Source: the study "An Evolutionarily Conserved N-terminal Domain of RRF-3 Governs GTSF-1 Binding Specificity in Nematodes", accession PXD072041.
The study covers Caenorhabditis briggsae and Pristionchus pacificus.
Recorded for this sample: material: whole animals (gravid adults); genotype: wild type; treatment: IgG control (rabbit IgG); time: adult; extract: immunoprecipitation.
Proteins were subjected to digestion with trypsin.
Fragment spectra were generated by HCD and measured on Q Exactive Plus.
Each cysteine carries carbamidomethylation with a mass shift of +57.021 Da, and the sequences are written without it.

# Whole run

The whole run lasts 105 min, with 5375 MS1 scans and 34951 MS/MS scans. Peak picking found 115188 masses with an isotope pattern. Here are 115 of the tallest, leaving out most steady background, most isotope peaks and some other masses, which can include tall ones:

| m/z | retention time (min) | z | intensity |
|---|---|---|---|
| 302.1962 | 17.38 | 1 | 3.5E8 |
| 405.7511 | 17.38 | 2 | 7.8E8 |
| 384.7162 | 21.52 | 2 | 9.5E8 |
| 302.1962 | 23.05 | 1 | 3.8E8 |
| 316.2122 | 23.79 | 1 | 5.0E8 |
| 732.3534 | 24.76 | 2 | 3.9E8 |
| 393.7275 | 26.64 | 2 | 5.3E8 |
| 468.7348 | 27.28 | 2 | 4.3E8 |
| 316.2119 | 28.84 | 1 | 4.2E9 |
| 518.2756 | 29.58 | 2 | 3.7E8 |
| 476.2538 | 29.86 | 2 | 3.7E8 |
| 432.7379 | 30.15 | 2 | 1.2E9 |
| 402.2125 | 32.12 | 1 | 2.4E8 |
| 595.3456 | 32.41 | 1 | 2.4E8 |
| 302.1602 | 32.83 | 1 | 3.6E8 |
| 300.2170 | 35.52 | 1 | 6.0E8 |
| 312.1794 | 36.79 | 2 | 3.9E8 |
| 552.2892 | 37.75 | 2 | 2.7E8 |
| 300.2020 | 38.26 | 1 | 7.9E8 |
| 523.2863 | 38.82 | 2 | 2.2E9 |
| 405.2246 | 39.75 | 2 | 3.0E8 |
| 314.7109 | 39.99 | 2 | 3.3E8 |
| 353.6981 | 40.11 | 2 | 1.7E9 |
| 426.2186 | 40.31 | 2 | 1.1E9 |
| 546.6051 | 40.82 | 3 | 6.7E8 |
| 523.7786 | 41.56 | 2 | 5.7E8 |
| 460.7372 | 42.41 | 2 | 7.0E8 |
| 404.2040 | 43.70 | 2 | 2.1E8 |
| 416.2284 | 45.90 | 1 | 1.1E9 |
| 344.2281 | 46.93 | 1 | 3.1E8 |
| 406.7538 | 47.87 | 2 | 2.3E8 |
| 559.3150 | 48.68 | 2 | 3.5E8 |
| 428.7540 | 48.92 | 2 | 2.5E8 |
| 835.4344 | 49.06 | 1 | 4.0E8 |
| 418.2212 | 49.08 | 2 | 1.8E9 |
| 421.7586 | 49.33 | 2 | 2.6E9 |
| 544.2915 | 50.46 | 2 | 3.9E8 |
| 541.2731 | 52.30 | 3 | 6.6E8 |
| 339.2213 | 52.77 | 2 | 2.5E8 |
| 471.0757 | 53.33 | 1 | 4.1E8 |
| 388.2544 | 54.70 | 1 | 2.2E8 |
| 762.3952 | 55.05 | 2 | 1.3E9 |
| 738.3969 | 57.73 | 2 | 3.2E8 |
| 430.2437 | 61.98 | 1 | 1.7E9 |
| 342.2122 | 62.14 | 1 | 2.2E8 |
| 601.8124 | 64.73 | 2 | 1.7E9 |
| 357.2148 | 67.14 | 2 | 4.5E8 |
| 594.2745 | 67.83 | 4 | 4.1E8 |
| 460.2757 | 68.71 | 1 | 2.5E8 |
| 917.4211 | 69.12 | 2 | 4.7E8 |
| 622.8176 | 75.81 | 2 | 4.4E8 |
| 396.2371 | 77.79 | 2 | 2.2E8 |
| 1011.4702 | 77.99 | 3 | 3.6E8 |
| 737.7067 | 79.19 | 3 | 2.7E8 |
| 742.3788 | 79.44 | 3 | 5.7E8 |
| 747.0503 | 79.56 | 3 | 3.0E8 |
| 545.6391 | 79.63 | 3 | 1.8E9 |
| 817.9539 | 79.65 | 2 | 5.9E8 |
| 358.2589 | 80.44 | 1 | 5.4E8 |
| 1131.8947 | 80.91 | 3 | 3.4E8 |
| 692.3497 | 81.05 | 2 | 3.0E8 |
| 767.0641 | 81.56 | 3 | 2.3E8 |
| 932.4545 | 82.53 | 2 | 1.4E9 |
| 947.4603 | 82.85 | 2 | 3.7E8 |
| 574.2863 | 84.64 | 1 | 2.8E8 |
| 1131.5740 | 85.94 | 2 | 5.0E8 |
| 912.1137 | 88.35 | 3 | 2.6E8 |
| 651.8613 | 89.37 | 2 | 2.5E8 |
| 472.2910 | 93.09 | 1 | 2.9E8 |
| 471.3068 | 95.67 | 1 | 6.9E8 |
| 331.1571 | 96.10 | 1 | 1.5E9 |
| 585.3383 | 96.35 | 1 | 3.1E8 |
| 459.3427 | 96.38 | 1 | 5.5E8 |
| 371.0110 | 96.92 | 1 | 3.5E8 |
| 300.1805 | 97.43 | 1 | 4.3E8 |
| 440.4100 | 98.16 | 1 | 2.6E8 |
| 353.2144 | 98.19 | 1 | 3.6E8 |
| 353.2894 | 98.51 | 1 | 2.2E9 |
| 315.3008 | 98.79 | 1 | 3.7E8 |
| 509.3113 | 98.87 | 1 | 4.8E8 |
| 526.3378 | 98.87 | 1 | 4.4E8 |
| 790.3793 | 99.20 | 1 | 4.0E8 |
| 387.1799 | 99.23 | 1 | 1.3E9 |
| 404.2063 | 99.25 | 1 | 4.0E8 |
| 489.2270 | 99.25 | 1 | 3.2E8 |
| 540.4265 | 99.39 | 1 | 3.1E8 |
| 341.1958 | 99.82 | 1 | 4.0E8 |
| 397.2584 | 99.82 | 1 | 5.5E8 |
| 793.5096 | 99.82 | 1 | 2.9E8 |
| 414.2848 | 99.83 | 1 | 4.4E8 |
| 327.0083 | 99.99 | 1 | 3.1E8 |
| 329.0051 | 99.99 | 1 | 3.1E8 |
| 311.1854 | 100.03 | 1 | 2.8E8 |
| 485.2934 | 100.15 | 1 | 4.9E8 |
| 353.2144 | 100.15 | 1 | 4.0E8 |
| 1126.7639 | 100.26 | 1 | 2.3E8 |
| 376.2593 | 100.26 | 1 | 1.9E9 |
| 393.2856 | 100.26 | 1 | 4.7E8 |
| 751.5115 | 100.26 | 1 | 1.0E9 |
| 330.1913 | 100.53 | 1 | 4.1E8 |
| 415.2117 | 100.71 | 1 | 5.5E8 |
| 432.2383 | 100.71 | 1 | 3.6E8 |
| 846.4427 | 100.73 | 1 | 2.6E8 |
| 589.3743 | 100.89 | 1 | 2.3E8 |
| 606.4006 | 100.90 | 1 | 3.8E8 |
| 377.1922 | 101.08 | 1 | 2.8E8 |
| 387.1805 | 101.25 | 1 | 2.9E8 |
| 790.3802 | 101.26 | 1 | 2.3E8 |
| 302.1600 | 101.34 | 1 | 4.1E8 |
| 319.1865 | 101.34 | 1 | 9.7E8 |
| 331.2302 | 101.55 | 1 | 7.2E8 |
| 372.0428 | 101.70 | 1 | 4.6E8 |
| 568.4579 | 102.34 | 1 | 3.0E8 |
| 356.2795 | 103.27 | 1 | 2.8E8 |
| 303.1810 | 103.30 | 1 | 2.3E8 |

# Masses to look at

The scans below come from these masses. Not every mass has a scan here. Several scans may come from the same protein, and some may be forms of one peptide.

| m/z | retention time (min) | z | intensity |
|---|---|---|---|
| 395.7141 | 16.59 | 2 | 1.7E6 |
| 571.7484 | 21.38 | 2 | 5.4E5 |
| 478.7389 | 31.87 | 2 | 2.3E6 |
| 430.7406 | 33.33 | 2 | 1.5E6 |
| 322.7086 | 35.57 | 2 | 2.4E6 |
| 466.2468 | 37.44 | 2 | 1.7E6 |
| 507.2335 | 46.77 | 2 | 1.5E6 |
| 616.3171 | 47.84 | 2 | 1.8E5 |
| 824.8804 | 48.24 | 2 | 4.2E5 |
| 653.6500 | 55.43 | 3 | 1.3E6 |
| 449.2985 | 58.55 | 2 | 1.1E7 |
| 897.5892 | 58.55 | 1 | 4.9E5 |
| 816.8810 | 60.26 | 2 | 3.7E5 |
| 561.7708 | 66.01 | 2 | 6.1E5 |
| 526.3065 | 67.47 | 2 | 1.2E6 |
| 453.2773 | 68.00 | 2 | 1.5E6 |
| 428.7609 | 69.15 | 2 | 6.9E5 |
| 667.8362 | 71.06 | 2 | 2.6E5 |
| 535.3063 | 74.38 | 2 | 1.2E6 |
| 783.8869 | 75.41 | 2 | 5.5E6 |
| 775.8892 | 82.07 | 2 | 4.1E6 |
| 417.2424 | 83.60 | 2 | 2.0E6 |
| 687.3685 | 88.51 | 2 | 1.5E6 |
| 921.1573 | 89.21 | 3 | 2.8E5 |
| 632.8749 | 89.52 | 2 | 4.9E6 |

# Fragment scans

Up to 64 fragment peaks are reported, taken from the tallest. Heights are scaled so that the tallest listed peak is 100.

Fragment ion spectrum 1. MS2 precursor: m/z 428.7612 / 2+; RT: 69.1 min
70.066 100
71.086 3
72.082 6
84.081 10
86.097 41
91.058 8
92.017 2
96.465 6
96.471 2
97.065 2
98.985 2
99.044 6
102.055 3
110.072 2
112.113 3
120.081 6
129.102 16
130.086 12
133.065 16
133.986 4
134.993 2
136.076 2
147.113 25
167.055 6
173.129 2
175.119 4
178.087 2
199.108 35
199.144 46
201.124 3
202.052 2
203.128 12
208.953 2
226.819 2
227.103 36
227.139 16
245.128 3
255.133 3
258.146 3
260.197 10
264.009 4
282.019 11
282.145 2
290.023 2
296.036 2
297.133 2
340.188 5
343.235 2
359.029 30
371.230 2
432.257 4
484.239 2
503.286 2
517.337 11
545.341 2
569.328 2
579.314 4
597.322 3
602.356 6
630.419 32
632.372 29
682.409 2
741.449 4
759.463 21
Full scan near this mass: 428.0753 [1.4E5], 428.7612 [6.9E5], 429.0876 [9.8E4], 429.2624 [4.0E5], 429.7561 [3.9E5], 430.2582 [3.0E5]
Fragment annotation:
mz,ion
70.066,Imm-P
84.081,Imm-K-17
86.097,Imm-L/I
102.055,Imm-E
129.102,y1-18
130.086,y1-17
147.113,y1
173.129,int. SL-28
199.108,a2
201.124,int. SL
227.103,b2
258.146,int. LGS
260.197,y2
340.188,b3
371.230,y7-18(2+)
484.239,b5
517.337,y5
569.328,a6
579.314,b6-18
597.322,b6
630.419,y6
741.449,y7-18
759.463,y7
Candidate peptides:
1) PELGSLLK: 0.99
Source protein: Bcmo-2 (WBGene00111945, A0A2A6CWM8, Pristionchus pacificus)

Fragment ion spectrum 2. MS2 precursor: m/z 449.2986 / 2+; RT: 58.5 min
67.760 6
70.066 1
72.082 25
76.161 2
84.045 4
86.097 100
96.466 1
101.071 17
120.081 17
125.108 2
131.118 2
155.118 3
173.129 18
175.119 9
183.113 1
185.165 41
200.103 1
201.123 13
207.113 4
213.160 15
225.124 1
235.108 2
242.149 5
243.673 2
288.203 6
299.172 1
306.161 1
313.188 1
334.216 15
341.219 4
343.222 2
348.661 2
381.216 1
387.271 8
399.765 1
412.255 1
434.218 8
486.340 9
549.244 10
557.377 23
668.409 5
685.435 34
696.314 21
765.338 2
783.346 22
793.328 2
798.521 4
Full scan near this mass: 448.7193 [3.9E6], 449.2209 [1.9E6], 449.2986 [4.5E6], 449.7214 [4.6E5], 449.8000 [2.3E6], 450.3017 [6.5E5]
Fragment annotation:
mz,ion
72.082,Imm-V
84.045,Imm-Q-17
86.097,Imm-L/I
101.071,Imm-Q
175.119,y1
185.165,a2
200.103,int. QA
213.160,b2
242.149,int. LQ
243.673,y4(2+)
288.203,y2
299.172,int. QAV
313.188,int. LQA
341.219,b3
343.222,y6(2+)
387.271,y3
399.765,y7(2+)
412.255,b4
486.340,y4
557.377,y5
668.409,y6-17
685.435,y6
798.521,y7
Candidate peptides:
1) VLQAVVIR: 0.99
Source protein: Large ribosomal subunit protein uL14 (WBGene00092316, A0A454XK49, Pristionchus pacificus)
Further peaks fit a co-eluting peptide: LSFDQMR (2+, m/z 448.72): b2 201.123, y2 306.161, y3 434.218, y4 549.244, y5 696.314, y6 783.346

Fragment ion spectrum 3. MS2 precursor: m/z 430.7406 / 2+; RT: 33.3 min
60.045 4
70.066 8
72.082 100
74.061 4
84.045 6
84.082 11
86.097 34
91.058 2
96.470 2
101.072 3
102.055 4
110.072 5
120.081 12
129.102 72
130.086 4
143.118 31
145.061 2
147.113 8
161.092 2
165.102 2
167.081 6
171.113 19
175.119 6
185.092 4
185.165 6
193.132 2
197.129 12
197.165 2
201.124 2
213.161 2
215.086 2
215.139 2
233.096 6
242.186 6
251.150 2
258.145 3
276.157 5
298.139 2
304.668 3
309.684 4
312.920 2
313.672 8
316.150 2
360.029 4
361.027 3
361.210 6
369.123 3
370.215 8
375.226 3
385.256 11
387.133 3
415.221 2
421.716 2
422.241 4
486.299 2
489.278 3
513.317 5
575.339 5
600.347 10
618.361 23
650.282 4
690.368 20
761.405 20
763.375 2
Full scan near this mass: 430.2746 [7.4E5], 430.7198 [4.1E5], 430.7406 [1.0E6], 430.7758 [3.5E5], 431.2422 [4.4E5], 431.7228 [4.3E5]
Fragment annotation:
mz,ion
60.045,Imm-S
72.082,Imm-V
84.045,Imm-E-18
84.082,Imm-K-17
86.097,Imm-L/I
102.055,Imm-E
129.102,y1-18
130.086,y1-17
143.118,a2
147.113,y1
171.113,b2
185.165,int. LV-28
201.124,int. SL
213.161,int. LV
258.145,a3
276.157,y2
298.139,int. DSL-18
316.150,int. DSL
375.226,y3
415.221,int. DSLV
575.339,y5
690.368,y6
761.405,y7
Candidate peptides:
1) VADSLVEK: 0.99
Source protein: proline--tRNA ligase (WBGene00304743, A0A8R1V558, Pristionchus pacificus)

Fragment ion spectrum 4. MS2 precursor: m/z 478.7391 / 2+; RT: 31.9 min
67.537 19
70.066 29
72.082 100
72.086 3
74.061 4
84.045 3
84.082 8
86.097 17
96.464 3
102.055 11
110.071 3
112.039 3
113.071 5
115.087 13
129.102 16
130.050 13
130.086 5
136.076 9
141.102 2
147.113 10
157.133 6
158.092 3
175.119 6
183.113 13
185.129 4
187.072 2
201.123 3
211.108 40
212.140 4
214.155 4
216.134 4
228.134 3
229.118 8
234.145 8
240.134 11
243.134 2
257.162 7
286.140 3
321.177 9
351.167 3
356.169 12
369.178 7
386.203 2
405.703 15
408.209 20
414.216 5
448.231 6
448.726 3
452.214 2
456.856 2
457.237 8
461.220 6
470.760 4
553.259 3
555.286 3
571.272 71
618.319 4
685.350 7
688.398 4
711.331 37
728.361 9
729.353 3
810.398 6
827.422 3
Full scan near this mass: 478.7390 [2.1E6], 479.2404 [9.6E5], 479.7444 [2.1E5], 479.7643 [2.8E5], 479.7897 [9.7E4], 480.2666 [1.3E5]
Fragment annotation: none
Candidate peptides: unassigned

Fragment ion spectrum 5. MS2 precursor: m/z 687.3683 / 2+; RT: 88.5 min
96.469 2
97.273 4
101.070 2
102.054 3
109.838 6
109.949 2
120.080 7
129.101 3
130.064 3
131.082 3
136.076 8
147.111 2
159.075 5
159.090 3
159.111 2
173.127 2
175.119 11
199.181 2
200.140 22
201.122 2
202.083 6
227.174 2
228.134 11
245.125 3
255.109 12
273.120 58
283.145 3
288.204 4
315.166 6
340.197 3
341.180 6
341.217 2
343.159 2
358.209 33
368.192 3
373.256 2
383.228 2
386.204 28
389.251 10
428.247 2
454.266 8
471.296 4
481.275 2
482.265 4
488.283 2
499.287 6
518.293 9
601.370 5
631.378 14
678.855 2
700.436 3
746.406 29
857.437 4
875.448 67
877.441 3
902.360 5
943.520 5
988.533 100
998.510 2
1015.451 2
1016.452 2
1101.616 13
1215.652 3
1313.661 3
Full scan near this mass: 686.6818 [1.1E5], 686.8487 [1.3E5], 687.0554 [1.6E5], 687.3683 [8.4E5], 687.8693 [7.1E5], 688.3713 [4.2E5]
Fragment annotation:
mz,ion
102.054,Imm-E
131.082,a2
159.075,b2
175.119,y1
199.181,int. IL-28
200.140,int. NI-28
202.083,int. SN
227.174,int. IL
228.134,int. NI
245.125,a3
255.109,b3-18
273.120,b3
288.204,y2
315.166,int. SNI
341.217,int. NIL
358.209,a4
368.192,b4-18
386.204,b4
389.251,y3
471.296,a5
481.275,b5-18
482.265,b5-17
499.287,b5
518.293,y4
631.378,y5
678.855,precursor-17(2+)
746.406,y6
857.437,y7-18
875.448,y7
988.533,y8
1101.616,y9
1215.652,y10
Candidate peptides:
1) ASNILEDLETLR: 0.99
Source protein: Coatomer subunit delta (WBGene00282730, A0A454XNS7, Pristionchus pacificus)

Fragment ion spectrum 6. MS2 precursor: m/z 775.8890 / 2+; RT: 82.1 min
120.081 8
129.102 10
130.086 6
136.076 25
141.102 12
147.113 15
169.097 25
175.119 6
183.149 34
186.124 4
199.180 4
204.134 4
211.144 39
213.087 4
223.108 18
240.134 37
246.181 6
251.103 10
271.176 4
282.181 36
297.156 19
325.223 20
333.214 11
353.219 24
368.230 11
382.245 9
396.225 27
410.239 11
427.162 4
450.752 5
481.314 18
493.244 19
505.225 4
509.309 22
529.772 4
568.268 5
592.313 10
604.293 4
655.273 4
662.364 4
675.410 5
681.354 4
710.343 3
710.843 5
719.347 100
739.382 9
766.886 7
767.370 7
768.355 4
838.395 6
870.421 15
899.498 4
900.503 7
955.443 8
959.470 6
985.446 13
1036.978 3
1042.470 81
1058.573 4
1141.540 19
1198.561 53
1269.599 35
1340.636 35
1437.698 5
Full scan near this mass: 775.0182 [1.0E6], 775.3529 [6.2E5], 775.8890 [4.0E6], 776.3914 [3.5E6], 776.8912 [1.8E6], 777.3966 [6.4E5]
Fragment annotation:
mz,ion
120.081,Imm-F
129.102,y1-18
130.086,y1-17
141.102,int. PA-28
147.113,y1
169.097,int. PA
183.149,a2
211.144,b2
240.134,int. PAA
246.181,y2
282.181,b3
297.156,int. PAAG
325.223,a4
333.214,y3
353.219,b4
382.245,a5
396.225,int. PAAGV
410.239,b5
481.314,a6
493.244,y4
509.309,b6
592.313,y5
681.354,b8
710.343,y14-18(2+)
710.843,y14-18(2+) iso1
719.347,y14(2+)
739.382,y6
766.886,precursor-18(2+)
767.370,precursor-17(2+)
870.421,y7
959.470,b10
985.446,y8
1042.470,y9
1141.540,y10
1198.561,y11
1269.599,y12
1340.636,y13
1437.698,y14
Candidate peptides:
1) LPAAGVGDMFVCSVK: 0.99
Source protein: Large ribosomal subunit protein uL14 (WBGene00092316, A0A454XK49, Pristionchus pacificus)

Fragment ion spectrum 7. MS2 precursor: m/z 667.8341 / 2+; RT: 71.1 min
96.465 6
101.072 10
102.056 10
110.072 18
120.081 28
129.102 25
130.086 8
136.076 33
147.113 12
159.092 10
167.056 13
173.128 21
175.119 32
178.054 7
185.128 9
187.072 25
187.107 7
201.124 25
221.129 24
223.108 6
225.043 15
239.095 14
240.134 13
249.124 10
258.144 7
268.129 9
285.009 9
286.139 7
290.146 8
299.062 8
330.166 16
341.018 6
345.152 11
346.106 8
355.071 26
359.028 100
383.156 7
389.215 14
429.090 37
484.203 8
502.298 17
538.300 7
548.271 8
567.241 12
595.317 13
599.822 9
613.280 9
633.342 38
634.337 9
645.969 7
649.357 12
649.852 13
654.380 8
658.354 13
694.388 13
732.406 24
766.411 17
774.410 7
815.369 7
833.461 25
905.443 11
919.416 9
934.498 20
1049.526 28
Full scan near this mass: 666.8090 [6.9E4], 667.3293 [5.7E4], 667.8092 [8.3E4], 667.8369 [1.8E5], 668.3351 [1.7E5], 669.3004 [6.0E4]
Fragment annotation:
mz,ion
102.056,a1
175.119,y1
187.072,b2
258.144,a3
268.129,b3-18
286.139,b3
290.146,y2
383.156,b4-18
389.215,y3
484.203,b5-18
502.298,y4
633.342,y5
732.406,y6
815.369,b8-18
833.461,y7
934.498,y8
1049.526,y9
Candidate peptides:
1) EGVDTTVMIVDR: 0.99
Source protein: Bcmo-2 (WBGene00111945, A0A2A6CWM8, Pristionchus pacificus)

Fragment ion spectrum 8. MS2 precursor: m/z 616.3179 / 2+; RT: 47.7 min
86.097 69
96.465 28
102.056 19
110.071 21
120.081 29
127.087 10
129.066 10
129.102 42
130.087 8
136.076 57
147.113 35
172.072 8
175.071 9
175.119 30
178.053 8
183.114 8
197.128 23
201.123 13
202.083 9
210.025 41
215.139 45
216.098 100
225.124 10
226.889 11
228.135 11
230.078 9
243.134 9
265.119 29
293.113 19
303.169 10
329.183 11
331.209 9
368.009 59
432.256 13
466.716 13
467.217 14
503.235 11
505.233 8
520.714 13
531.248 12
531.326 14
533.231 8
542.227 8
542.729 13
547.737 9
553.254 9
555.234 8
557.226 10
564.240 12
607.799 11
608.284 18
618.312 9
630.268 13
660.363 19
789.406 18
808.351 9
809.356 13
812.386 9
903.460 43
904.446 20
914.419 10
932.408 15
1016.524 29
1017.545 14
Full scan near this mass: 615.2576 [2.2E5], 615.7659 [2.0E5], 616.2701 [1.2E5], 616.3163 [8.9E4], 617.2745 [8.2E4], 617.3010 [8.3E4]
Fragment annotation:
mz,ion
86.097,Imm-L/I
102.056,Imm-E
175.119,y1
216.098,b2
329.183,b3
331.209,y3
432.256,y4
531.326,y5
555.234,b5-17
607.799,precursor-17(2+)
660.363,y6
789.406,y7
903.460,y8
1016.524,y9
Candidate peptides:
1) TNINEEVTGVR: 0.99
Source protein: Npp-14 (WBGene00273248, A0A2A6C555, Pristionchus pacificus)

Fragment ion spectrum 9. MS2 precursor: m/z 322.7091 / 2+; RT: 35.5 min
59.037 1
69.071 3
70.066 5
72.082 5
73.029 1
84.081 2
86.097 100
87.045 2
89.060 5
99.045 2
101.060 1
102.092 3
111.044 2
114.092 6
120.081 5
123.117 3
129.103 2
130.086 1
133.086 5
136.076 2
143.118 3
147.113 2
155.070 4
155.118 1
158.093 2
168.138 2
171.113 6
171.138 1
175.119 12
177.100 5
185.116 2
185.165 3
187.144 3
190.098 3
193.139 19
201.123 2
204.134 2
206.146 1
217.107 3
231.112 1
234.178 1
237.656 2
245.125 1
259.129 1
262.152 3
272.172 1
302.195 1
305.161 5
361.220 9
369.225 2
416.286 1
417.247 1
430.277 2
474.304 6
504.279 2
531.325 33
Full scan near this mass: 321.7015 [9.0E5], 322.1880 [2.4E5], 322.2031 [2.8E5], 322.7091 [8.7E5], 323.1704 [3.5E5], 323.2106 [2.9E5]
Fragment annotation:
mz,ion
84.081,Imm-K-17
86.097,Imm-L/I
129.103,y1-18
130.086,y1-17
143.118,a2
147.113,y1
171.113,b2
204.134,y2
237.656,y5(2+)
474.304,y5
531.325,y6
Candidate peptides:
1) LGAKAGK: 0.25
Source protein: Coatomer subunit delta (WBGene00282730, A0A454XNS7, Pristionchus pacificus), if the peptide is right

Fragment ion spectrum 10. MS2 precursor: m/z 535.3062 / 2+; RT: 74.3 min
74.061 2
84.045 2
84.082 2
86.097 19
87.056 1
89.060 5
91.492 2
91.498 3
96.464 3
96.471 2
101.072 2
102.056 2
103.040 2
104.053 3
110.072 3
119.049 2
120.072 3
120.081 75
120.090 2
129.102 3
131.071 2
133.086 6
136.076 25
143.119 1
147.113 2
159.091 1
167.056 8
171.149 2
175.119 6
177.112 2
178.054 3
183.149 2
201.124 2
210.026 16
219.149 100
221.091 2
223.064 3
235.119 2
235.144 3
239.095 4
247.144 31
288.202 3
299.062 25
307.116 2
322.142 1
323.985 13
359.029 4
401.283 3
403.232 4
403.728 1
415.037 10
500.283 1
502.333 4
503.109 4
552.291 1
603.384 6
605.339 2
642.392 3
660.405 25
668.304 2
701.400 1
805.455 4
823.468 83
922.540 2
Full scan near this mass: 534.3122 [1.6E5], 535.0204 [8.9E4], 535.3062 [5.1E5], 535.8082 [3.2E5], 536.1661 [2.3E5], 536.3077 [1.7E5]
Fragment annotation:
mz,ion
74.061,Imm-T
86.097,Imm-L/I
120.081,Imm-F
136.076,Imm-Y
175.119,y1
219.149,a2
221.091,int. YG
247.144,b2
288.202,y2
322.142,int. YGT
401.283,y3
403.232,y7-18(2+)
403.728,y7-17(2+)
502.333,y4
603.384,y5
642.392,y6-18
660.405,y6
805.455,y7-18
823.468,y7
922.540,y8
Candidate peptides:
1) FVYGTTILR: 0.99
Source protein: Bcmo-2 (WBGene00111945, A0A2A6CWM8, Pristionchus pacificus)

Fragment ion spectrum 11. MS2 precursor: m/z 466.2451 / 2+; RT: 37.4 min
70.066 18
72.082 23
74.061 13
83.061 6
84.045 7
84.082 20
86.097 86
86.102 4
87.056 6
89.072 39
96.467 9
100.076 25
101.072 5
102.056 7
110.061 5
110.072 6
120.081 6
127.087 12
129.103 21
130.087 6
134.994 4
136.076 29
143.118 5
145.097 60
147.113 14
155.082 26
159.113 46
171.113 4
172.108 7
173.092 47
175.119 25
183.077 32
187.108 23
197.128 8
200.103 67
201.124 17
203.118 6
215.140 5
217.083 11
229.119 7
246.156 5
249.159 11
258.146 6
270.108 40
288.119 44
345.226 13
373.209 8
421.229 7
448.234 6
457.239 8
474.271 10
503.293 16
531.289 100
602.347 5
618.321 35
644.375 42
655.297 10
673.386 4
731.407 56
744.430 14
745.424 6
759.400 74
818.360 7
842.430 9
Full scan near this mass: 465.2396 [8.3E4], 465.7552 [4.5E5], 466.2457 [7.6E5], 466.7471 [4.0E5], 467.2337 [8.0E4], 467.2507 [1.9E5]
Fragment annotation:
mz,ion
72.082,Imm-V
74.061,Imm-T
84.045,Imm-E-18
86.097,Imm-L/I
102.056,Imm-E
143.118,int. LG-28
145.097,a2
155.082,b2-18
171.113,int. LG
173.092,b2
175.119,y1
201.124,int. DL-28
217.083,int. TD
229.119,int. DL
246.156,y2
270.108,b3-18
288.119,b3
345.226,y3
457.239,precursor-18(2+)
474.271,y4
531.289,y5
644.375,y6
759.400,y7
842.430,y8-18
Candidate peptides:
1) ATDLGEVAR: 0.99
Source protein: Bcmo-2 (WBGene00111945, A0A2A6CWM8, Pristionchus pacificus)

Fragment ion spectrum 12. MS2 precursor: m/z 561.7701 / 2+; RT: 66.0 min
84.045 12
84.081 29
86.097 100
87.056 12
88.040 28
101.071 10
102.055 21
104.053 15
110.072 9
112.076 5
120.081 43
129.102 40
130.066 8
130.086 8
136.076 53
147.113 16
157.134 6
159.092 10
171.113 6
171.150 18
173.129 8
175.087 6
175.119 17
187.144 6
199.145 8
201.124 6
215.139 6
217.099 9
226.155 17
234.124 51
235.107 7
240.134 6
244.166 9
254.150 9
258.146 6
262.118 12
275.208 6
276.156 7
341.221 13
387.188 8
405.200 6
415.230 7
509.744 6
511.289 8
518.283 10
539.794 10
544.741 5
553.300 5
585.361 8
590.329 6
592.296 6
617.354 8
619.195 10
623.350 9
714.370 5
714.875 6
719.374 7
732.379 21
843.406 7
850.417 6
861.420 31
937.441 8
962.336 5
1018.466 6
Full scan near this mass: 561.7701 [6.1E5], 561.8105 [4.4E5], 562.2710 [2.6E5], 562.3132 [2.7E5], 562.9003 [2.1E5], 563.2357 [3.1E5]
Fragment annotation:
mz,ion
84.045,Imm-E-18
84.081,Imm-K-17
86.097,Imm-L/I
87.056,a1
88.040,Imm-D
102.055,Imm-E
120.081,Imm-F
129.102,y1-18
130.086,y1-17
147.113,y1
234.124,a2
258.146,y2-18
262.118,b2
276.156,y2
387.188,y3-18
405.200,y3
518.283,y4
617.354,y5
714.370,y6-18
732.379,y6
843.406,y7-18
861.420,y7
Candidate peptides:
1) NFEDVIEEK: 0.99
Source protein: Bcmo-2 (WBGene00111945, A0A2A6CWM8, Pristionchus pacificus)

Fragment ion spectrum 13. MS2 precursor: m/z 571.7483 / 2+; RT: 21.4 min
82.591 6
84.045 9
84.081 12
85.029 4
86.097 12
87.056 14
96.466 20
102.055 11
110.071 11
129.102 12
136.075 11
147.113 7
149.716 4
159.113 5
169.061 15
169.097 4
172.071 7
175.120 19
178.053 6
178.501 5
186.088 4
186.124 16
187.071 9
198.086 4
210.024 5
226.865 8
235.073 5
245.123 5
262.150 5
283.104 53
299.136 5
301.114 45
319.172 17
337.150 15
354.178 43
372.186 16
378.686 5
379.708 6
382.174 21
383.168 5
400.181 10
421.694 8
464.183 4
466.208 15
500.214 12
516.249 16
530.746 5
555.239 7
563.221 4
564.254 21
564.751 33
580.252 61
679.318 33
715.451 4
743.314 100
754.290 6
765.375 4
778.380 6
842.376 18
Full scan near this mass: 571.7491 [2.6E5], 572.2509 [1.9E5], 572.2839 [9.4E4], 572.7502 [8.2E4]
Fragment annotation:
mz,ion
84.045,Imm-E-18
87.056,Imm-N
102.055,a1
136.075,Imm-Y
169.061,b2-18
172.071,int. GN
175.120,y1
187.071,b2
245.123,y2-17
262.150,y2
283.104,b3-18
301.114,b3
319.172,y3
372.186,a4
382.174,b4-18
400.181,b4
421.694,y7(2+)
466.208,y4
516.249,y5-64
563.221,y5-17
580.252,y5
679.318,y6-64
743.314,y6
778.380,y7-64
842.376,y7
Candidate peptides:
1) EGNVYNM(+15.99)GSR: 0.99
Source protein: Bcmo-2 (WBGene00111945, A0A2A6CWM8, Pristionchus pacificus)

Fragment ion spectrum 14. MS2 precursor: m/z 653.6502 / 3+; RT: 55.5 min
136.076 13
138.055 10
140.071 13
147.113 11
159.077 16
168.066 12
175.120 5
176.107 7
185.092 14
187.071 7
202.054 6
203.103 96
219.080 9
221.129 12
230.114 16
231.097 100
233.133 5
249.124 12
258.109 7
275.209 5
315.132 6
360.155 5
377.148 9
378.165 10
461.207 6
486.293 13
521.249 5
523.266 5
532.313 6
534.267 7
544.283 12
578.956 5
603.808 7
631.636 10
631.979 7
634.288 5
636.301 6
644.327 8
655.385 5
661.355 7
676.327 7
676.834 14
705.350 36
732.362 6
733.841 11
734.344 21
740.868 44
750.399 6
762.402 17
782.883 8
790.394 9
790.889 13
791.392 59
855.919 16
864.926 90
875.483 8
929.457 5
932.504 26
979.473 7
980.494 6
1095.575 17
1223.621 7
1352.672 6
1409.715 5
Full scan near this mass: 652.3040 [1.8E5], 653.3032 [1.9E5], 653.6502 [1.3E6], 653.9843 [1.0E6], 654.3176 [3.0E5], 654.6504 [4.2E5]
Fragment annotation:
mz,ion
136.076,Imm-Y
147.113,y1
159.077,int. GE-28
187.071,int. GE
203.103,a2
221.129,int. FT-28
230.114,int. TAG
231.097,b2
249.124,int. FT
258.109,int. EQ
275.209,y2
315.132,int. GEQ
360.155,b3-18
378.165,b3
461.207,b4-18
532.313,y4
603.808,y10-17(2+)
644.327,y5-17
661.355,y5
676.834,y11(2+)
705.350,y12(2+)
732.362,y13-17(2+)
740.868,y13(2+)
762.402,y6
782.883,y14-17(2+)
791.392,y14(2+)
855.919,y15-18(2+)
864.926,y15(2+)
875.483,y7
929.457,y16(2+)
932.504,y8
1095.575,y9
1223.621,y10
1352.672,y11
Candidate peptides:
1) TEFTAGEQYGLTEEQKK: 0.99
Source protein: NADH dehydrogenase [ubiquinone] 1 beta subcomplex subunit 4 (WBGene00304742, A0A8R1ZA05, Pristionchus pacificus)

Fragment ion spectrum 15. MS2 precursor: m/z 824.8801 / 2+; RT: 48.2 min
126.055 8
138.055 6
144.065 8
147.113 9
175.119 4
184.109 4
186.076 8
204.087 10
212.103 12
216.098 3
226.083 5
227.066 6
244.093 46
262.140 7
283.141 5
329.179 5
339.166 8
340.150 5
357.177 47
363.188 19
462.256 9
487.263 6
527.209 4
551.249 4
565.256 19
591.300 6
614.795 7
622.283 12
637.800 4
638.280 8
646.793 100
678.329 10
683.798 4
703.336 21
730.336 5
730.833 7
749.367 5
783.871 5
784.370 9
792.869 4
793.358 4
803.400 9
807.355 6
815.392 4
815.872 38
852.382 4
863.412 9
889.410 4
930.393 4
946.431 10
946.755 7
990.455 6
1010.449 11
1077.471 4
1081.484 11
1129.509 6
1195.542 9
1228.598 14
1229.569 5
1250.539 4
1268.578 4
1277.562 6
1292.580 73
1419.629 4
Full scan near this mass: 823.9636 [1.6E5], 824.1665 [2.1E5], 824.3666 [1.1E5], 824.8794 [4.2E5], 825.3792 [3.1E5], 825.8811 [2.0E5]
Fragment annotation:
mz,ion
147.113,y1
184.109,int. PN-28
212.103,int. PN
216.098,a2
226.083,b2-18
227.066,b2-17
244.093,b2
262.140,y2
283.141,int. PNA
329.179,a3
339.166,b3-18
340.150,b3-17
357.177,b3
363.188,y3
462.256,y4
551.249,b5-17
591.300,y5
614.795,y12-64(2+)
622.283,b6-17
638.280,y12-17(2+)
646.793,y12(2+)
678.329,y6
703.336,y13(2+)
749.367,y7
815.872,precursor-18(2+)
863.412,y8
1010.449,y9
1081.484,y10
1292.580,y12
Candidate peptides:
1) QDLPNAM(+15.99)NASEVTDK: 0.99
Source protein: ADP-ribosylation factor (WBGene00094945, A0A8R1Y7K8, Pristionchus pacificus)

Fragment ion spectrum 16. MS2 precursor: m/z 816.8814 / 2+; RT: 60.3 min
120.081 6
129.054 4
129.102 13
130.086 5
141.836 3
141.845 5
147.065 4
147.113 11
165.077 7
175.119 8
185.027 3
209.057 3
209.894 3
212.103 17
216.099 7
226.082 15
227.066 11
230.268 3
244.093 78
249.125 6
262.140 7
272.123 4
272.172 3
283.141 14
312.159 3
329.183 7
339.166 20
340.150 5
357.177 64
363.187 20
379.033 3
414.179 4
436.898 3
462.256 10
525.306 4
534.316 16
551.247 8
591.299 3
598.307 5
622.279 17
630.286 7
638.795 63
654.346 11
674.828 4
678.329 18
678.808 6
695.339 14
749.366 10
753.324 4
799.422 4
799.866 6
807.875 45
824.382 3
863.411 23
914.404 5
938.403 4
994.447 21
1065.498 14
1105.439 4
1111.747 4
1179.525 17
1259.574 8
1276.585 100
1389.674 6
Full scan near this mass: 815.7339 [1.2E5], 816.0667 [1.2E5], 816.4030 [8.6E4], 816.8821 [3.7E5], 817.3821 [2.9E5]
Compared with scan 15, the neutral mass is about 16.00 Da lighter. Shared peaks include scan 15's y1, y2, y3, y4, y5, y6, y7 and y8. Moved by the same mass, divided by the ion's charge: that scan's y9 to 994.447, y10 to 1065.498, y12 to 1276.585, y12(2+) to 638.795, y13(2+) to 695.339.
Fragment annotation:
mz,ion
129.102,y1-18
130.086,y1-17
147.113,y1
212.103,int. PN
216.099,a2
226.082,b2-18
227.066,b2-17
244.093,b2
262.140,y2
283.141,int. PNA
329.183,a3
339.166,b3-18
340.150,b3-17
357.177,b3
363.187,y3
414.179,int. PNAM
462.256,y4
551.247,b5-17
591.299,y5
622.279,b6-17
630.286,y12-17(2+)
638.795,y12(2+)
678.329,y6
695.339,y13(2+)
749.366,y7
753.324,b7-17
807.875,precursor-18(2+)
863.411,y8
938.403,b9-17
994.447,y9
1065.498,y10
1179.525,y11
1276.585,y12
1389.674,y13
Candidate peptides:
1) QDLPNAMNASEVTDK: 0.99
Source protein: ADP-ribosylation factor (WBGene00094945, A0A8R1Y7K8, Pristionchus pacificus)

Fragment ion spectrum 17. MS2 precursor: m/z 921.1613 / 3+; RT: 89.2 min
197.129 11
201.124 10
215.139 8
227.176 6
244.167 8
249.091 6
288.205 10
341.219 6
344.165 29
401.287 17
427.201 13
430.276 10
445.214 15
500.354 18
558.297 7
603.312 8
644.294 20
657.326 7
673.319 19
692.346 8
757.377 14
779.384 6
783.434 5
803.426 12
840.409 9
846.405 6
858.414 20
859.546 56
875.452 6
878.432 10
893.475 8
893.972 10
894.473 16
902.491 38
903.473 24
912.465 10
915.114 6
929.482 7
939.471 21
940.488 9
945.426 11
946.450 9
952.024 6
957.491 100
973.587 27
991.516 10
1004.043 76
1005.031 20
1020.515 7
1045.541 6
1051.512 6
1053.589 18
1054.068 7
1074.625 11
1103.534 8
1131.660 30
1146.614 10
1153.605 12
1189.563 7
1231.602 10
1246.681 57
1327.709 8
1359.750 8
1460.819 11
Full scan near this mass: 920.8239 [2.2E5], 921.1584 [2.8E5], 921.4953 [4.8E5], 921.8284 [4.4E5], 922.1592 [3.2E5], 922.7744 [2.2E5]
Fragment annotation:
mz,ion
197.129,int. VP
201.124,int. TV
215.139,int. LT
227.176,int. IL
249.091,int. M(+15.99)T
288.205,y2
344.165,int. PVM(+15.99)
401.287,y3
430.276,y7(2+)
445.214,int. PVM(+15.99)T
500.354,y4
558.297,int. PVM(+15.99)TL
644.294,b6
692.346,b13-18(2+)
757.377,b7
840.409,b8-18
858.414,b8
859.546,y7
893.475,y16-18(2+)
893.972,y16-17(2+)
894.473,y16-17(2+) iso1
902.491,y16(2+)
939.471,b9-18
952.024,y17(2+)
957.491,b9
973.587,y8
1074.625,y9
1131.660,y10
1153.605,b11
1246.681,y11
1359.750,y12
1460.819,y13
Candidate peptides:
1) KEDDGVLTVPVM(+15.99)TLDGTNPYVVILR selected as M+1: 0.95
Source protein: Bcmo-2 (WBGene00111945, A0A2A6CWM8, Pristionchus pacificus)

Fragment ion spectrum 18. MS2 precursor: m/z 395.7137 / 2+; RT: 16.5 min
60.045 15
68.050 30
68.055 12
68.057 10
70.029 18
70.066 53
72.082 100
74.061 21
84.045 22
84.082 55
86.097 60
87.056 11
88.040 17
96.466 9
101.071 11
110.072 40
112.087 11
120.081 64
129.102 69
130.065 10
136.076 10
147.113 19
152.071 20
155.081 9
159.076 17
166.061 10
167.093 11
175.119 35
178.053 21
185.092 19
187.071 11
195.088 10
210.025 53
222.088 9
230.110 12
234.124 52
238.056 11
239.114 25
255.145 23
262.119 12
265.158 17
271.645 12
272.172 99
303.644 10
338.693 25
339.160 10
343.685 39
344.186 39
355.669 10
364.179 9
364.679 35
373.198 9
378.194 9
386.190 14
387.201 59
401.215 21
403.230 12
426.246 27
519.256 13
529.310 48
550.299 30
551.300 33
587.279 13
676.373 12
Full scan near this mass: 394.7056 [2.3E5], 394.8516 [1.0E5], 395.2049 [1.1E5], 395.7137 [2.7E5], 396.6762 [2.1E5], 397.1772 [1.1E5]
Fragment annotation: none
Candidate peptides: unassigned

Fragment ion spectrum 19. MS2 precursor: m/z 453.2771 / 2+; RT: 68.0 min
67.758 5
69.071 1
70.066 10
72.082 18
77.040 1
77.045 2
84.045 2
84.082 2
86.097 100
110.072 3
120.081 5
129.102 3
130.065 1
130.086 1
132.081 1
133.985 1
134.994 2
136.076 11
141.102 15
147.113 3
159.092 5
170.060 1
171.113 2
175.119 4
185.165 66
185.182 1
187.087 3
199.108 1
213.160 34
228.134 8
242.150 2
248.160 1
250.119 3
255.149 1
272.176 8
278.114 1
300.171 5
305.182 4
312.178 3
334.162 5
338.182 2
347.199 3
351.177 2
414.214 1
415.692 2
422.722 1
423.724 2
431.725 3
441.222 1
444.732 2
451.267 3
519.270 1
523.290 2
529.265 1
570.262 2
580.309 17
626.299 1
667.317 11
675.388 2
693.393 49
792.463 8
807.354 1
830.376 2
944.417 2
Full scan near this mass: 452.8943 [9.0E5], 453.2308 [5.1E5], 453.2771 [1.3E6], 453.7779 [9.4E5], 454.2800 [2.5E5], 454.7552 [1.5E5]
Fragment annotation:
mz,ion
72.082,Imm-V
84.082,Imm-K-17
86.097,Imm-L/I
120.081,Imm-F
129.102,y1-18
130.086,y1-17
147.113,y1
171.113,int. IG
185.165,a2
213.160,b2
242.150,int. IGA
248.160,y2
305.182,y3
347.199,y7(2+)
523.290,y5
580.309,y6
675.388,y7-18
693.393,y7
792.463,y8
Candidate peptides:
1) IVIGAFGTK: 0.95
Source protein: Bcmo-2 (WBGene00111945, A0A2A6CWM8, Pristionchus pacificus)
Further peaks fit a co-eluting peptide: LWLNYPEEHR (3+, m/z 452.90): y1 175.119, b2 300.171, y2 312.178, y3 441.222, y4 570.262, y5 667.317, y6 830.376, y7 944.417

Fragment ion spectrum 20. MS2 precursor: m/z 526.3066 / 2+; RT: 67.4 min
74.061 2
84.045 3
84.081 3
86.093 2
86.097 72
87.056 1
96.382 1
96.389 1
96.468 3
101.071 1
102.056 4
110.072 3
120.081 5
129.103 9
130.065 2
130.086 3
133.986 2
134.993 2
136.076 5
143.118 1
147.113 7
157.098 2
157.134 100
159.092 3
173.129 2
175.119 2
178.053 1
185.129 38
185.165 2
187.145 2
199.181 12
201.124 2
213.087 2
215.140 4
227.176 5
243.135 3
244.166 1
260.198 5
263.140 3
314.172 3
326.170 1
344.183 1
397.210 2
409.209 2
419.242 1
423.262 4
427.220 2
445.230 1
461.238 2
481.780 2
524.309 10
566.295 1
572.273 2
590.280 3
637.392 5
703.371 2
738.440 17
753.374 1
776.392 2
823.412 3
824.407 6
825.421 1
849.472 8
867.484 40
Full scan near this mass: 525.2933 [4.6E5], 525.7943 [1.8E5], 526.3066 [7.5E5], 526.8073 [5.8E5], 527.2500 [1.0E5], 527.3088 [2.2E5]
Fragment annotation:
mz,ion
74.061,Imm-T
84.045,Imm-E-18
84.081,Imm-K-17
86.097,Imm-L/I
102.056,Imm-E
129.103,y1-18
130.086,y1-17
136.076,Imm-Y
147.113,y1
157.134,a2
185.129,b2
187.145,int. TI-28
215.140,int. TI
243.135,int. IE
260.198,y2
314.172,b3
326.170,int. IET-18
344.183,int. IET
397.210,b4-18
423.262,y3
445.230,int. ETIT
481.780,y8-18(2+)
524.309,y4
637.392,y5
738.440,y6
849.472,y7-18
867.484,y7
Candidate peptides:
1) AIETITYLK: 0.99
Source protein: Bcmo-2 (WBGene00111945, A0A2A6CWM8, Pristionchus pacificus)

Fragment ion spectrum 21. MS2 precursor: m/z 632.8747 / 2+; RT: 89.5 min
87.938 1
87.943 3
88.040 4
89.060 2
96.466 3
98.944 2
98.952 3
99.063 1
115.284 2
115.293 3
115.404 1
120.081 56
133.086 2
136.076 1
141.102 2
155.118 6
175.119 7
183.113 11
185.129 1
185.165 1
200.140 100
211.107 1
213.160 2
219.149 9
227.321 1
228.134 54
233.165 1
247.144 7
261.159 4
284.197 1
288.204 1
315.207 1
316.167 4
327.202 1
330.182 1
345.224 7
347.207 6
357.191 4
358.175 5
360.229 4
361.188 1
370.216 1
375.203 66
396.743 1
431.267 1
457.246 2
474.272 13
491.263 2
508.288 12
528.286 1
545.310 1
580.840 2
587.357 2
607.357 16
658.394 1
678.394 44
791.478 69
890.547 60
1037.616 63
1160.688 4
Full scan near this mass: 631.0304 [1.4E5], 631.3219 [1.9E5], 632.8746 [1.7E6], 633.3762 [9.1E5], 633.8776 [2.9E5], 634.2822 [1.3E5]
Fragment annotation:
mz,ion
120.081,Imm-F
136.076,Imm-Y
175.119,y1
185.129,int. IA
185.165,int. VI-28
200.140,a2
211.107,b2-17
213.160,int. VI
219.149,int. FV-28
228.134,b2
233.165,int. LF-28
247.144,int. FV
261.159,int. LF
284.197,int. VIA
288.204,y2
345.224,y3
347.207,a3
357.191,b3-18
358.175,b3-17
360.229,int. LFV
375.203,b3
431.267,int. FVIA
457.246,b4-17
474.272,b4
491.263,y4-17
508.288,y4
587.357,b5
607.357,y5
658.394,b6
678.394,y6
791.478,y7
890.547,y8
1037.616,y9
Candidate peptides:
1) NLFVIAVYGIR: 0.99
Source protein: Large ribosomal subunit protein uL14 (WBGene00092316, A0A454XK49, Pristionchus pacificus)

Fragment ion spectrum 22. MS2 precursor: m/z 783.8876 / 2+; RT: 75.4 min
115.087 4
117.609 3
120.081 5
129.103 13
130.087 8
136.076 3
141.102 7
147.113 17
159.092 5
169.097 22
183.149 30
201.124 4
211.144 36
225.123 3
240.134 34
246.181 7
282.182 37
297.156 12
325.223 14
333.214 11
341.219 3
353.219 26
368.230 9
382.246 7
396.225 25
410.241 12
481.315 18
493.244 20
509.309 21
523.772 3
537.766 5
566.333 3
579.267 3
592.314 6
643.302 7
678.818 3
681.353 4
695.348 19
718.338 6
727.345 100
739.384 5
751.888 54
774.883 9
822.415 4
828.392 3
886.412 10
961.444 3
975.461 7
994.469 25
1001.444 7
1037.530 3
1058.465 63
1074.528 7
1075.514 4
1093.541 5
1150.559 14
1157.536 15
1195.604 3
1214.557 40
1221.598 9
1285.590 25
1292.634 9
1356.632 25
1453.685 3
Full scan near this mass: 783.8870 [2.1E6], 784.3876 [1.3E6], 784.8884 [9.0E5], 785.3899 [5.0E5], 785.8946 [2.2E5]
Against scan 6, this peptide measures about 16.00 Da heavier. Recurring here: scan 6's b6, b8, y1, y2, y3, y4, y5 and y6. Shifted by that mass: scan 6's b10 to 975.461, y7 to 886.412, y8 to 1001.444, y9 to 1058.465, y10 to 1157.536.
Fragment annotation:
mz,ion
120.081,Imm-F
129.103,y1-18
130.087,y1-17
141.102,int. PA-28
147.113,y1
169.097,int. PA
183.149,a2
211.144,b2
240.134,int. PAA
246.181,y2
282.182,b3
297.156,int. PAAG
325.223,a4
333.214,y3
353.219,b4
382.246,a5
396.225,int. PAAGV
410.241,b5
481.315,a6
493.244,y4
509.309,b6
566.333,b7
579.267,y10(2+)
592.314,y5
643.302,y12(2+)
678.818,y13(2+)
681.353,b8
695.348,y14-64(2+)
718.338,y14-18(2+)
727.345,y14(2+)
739.384,y6
751.888,precursor-64(2+)
774.883,precursor-18(2+)
822.415,y7-64
828.392,b9
886.412,y7
975.461,b10
994.469,y9-64
1001.444,y8
1058.465,y9
1074.528,b11
1093.541,y10-64
1150.559,y11-64
1157.536,y10
1214.557,y11
1221.598,y12-64
1285.590,y12
1292.634,y13-64
1356.632,y13
1453.685,y14
Candidate peptides:
1) LPAAGVGDM(+15.99)FVCSVK: 0.99
Source protein: Large ribosomal subunit protein uL14 (WBGene00092316, A0A454XK49, Pristionchus pacificus)

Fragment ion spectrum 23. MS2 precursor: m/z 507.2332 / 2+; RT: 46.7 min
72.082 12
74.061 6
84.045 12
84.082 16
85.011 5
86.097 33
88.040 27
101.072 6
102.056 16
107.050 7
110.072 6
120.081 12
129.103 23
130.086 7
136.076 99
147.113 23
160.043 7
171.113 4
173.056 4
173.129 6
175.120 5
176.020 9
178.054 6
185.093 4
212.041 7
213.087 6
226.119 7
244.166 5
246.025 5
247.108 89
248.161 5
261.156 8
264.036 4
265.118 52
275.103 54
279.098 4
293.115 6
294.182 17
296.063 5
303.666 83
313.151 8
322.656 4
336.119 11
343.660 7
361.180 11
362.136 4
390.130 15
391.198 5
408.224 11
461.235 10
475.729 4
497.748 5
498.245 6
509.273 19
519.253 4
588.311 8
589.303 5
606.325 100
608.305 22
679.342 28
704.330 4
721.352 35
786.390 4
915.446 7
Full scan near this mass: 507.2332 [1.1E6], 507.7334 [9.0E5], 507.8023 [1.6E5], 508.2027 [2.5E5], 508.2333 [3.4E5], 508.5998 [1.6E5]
Fragment annotation:
mz,ion
74.061,Imm-T
84.045,Imm-E-18
84.082,Imm-K-17
88.040,Imm-D
102.056,a1
120.081,Imm-F
129.103,y1-18
130.086,y1-17
136.076,Imm-Y
147.113,y1
185.093,int. DP-28
213.087,int. DP
265.118,a2
275.103,b2-18
279.098,int. YD
293.115,b2
294.182,y2
303.666,y5(2+)
313.151,int. PTN
361.180,y6(2+)
390.130,b3-18
391.198,y3-17
408.224,y3
509.273,y4
588.311,y5-18
589.303,y5-17
606.325,y5
704.330,y6-17
721.352,y6
Candidate peptides:
1) EYDPTNFK: 0.99
Source protein: NADH dehydrogenase [ubiquinone] 1 beta subcomplex subunit 4 (WBGene00304742, A0A8R1ZA05, Pristionchus pacificus)

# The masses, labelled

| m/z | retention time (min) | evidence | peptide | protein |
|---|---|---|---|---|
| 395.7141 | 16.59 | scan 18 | unknown | - |
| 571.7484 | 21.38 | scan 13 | EGNVYNM(+15.99)GSR | Bcmo-2 (A0A2A6CWM8) |
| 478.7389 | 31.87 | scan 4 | unknown | - |
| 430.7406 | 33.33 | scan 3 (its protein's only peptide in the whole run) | VADSLVEK | proline--tRNA ligase (A0A8R1V558) (rests on one peptide) |
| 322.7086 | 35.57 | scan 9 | LGAKAGK (only a guess) | Coatomer subunit delta (A0A454XNS7), if the peptide is right |
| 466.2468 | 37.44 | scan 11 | ATDLGEVAR | Bcmo-2 (A0A2A6CWM8) |
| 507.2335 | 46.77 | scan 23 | EYDPTNFK | NADH dehydrogenase [ubiquinone] 1 beta subcomplex subunit 4 (A0A8R1ZA05) |
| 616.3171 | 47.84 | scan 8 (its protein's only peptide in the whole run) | TNINEEVTGVR | Npp-14 (A0A2A6C555) (rests on one peptide) |
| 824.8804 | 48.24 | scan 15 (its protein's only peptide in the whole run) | QDLPNAM(+15.99)NASEVTDK | ADP-ribosylation factor (A0A8R1Y7K8) (rests on one peptide) |
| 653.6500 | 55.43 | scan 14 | TEFTAGEQYGLTEEQKK | NADH dehydrogenase [ubiquinone] 1 beta subcomplex subunit 4 (A0A8R1ZA05) |
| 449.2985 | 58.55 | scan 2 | VLQAVVIR | Large ribosomal subunit protein uL14 (A0A454XK49) |
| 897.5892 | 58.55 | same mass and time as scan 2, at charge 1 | VLQAVVIR | Large ribosomal subunit protein uL14 (A0A454XK49) |
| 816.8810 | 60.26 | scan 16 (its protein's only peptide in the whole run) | QDLPNAMNASEVTDK | ADP-ribosylation factor (A0A8R1Y7K8) (rests on one peptide) |
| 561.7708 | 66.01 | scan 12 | NFEDVIEEK | Bcmo-2 (A0A2A6CWM8) |
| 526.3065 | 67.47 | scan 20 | AIETITYLK | Bcmo-2 (A0A2A6CWM8) |
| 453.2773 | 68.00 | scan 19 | IVIGAFGTK | Bcmo-2 (A0A2A6CWM8) |
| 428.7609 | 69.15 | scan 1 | PELGSLLK | Bcmo-2 (A0A2A6CWM8) |
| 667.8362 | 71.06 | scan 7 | EGVDTTVMIVDR | Bcmo-2 (A0A2A6CWM8) |
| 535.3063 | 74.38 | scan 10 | FVYGTTILR | Bcmo-2 (A0A2A6CWM8) |
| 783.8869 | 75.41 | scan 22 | LPAAGVGDM(+15.99)FVCSVK | Large ribosomal subunit protein uL14 (A0A454XK49) |
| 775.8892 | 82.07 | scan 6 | LPAAGVGDMFVCSVK | Large ribosomal subunit protein uL14 (A0A454XK49) |
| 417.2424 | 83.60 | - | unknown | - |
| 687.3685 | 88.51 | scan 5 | ASNILEDLETLR | Coatomer subunit delta (A0A454XNS7) |
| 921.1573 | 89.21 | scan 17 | KEDDGVLTVPVM(+15.99)TLDGTNPYVVILR selected as M+1 | Bcmo-2 (A0A2A6CWM8) |
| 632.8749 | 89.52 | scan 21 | NLFVIAVYGIR | Large ribosomal subunit protein uL14 (A0A454XK49) |

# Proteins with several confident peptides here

- Scans 1, 7, 10, 11, 12, 13, 17, 19 and 20: 9 peptides of Bcmo-2 (WBGene00111945, A0A2A6CWM8, Pristionchus pacificus). These scans cover residues 2-18, 76-84, 91-99, 180-189, 276-287, 423-431 and 475-508 of its 536 residues.
- Scans 2, 6, 21 and 22: 3 peptides of Large ribosomal subunit protein uL14 (WBGene00092316, A0A454XK49, Pristionchus pacificus). These scans cover residues 36-46, 52-66 and 76-83 of its 140 residues.
- Scans 14 and 23: 2 peptides of NADH dehydrogenase [ubiquinone] 1 beta subcomplex subunit 4 (WBGene00304742, A0A8R1ZA05, Pristionchus pacificus). These scans cover residues 36-52 and 72-79 of its 172 residues.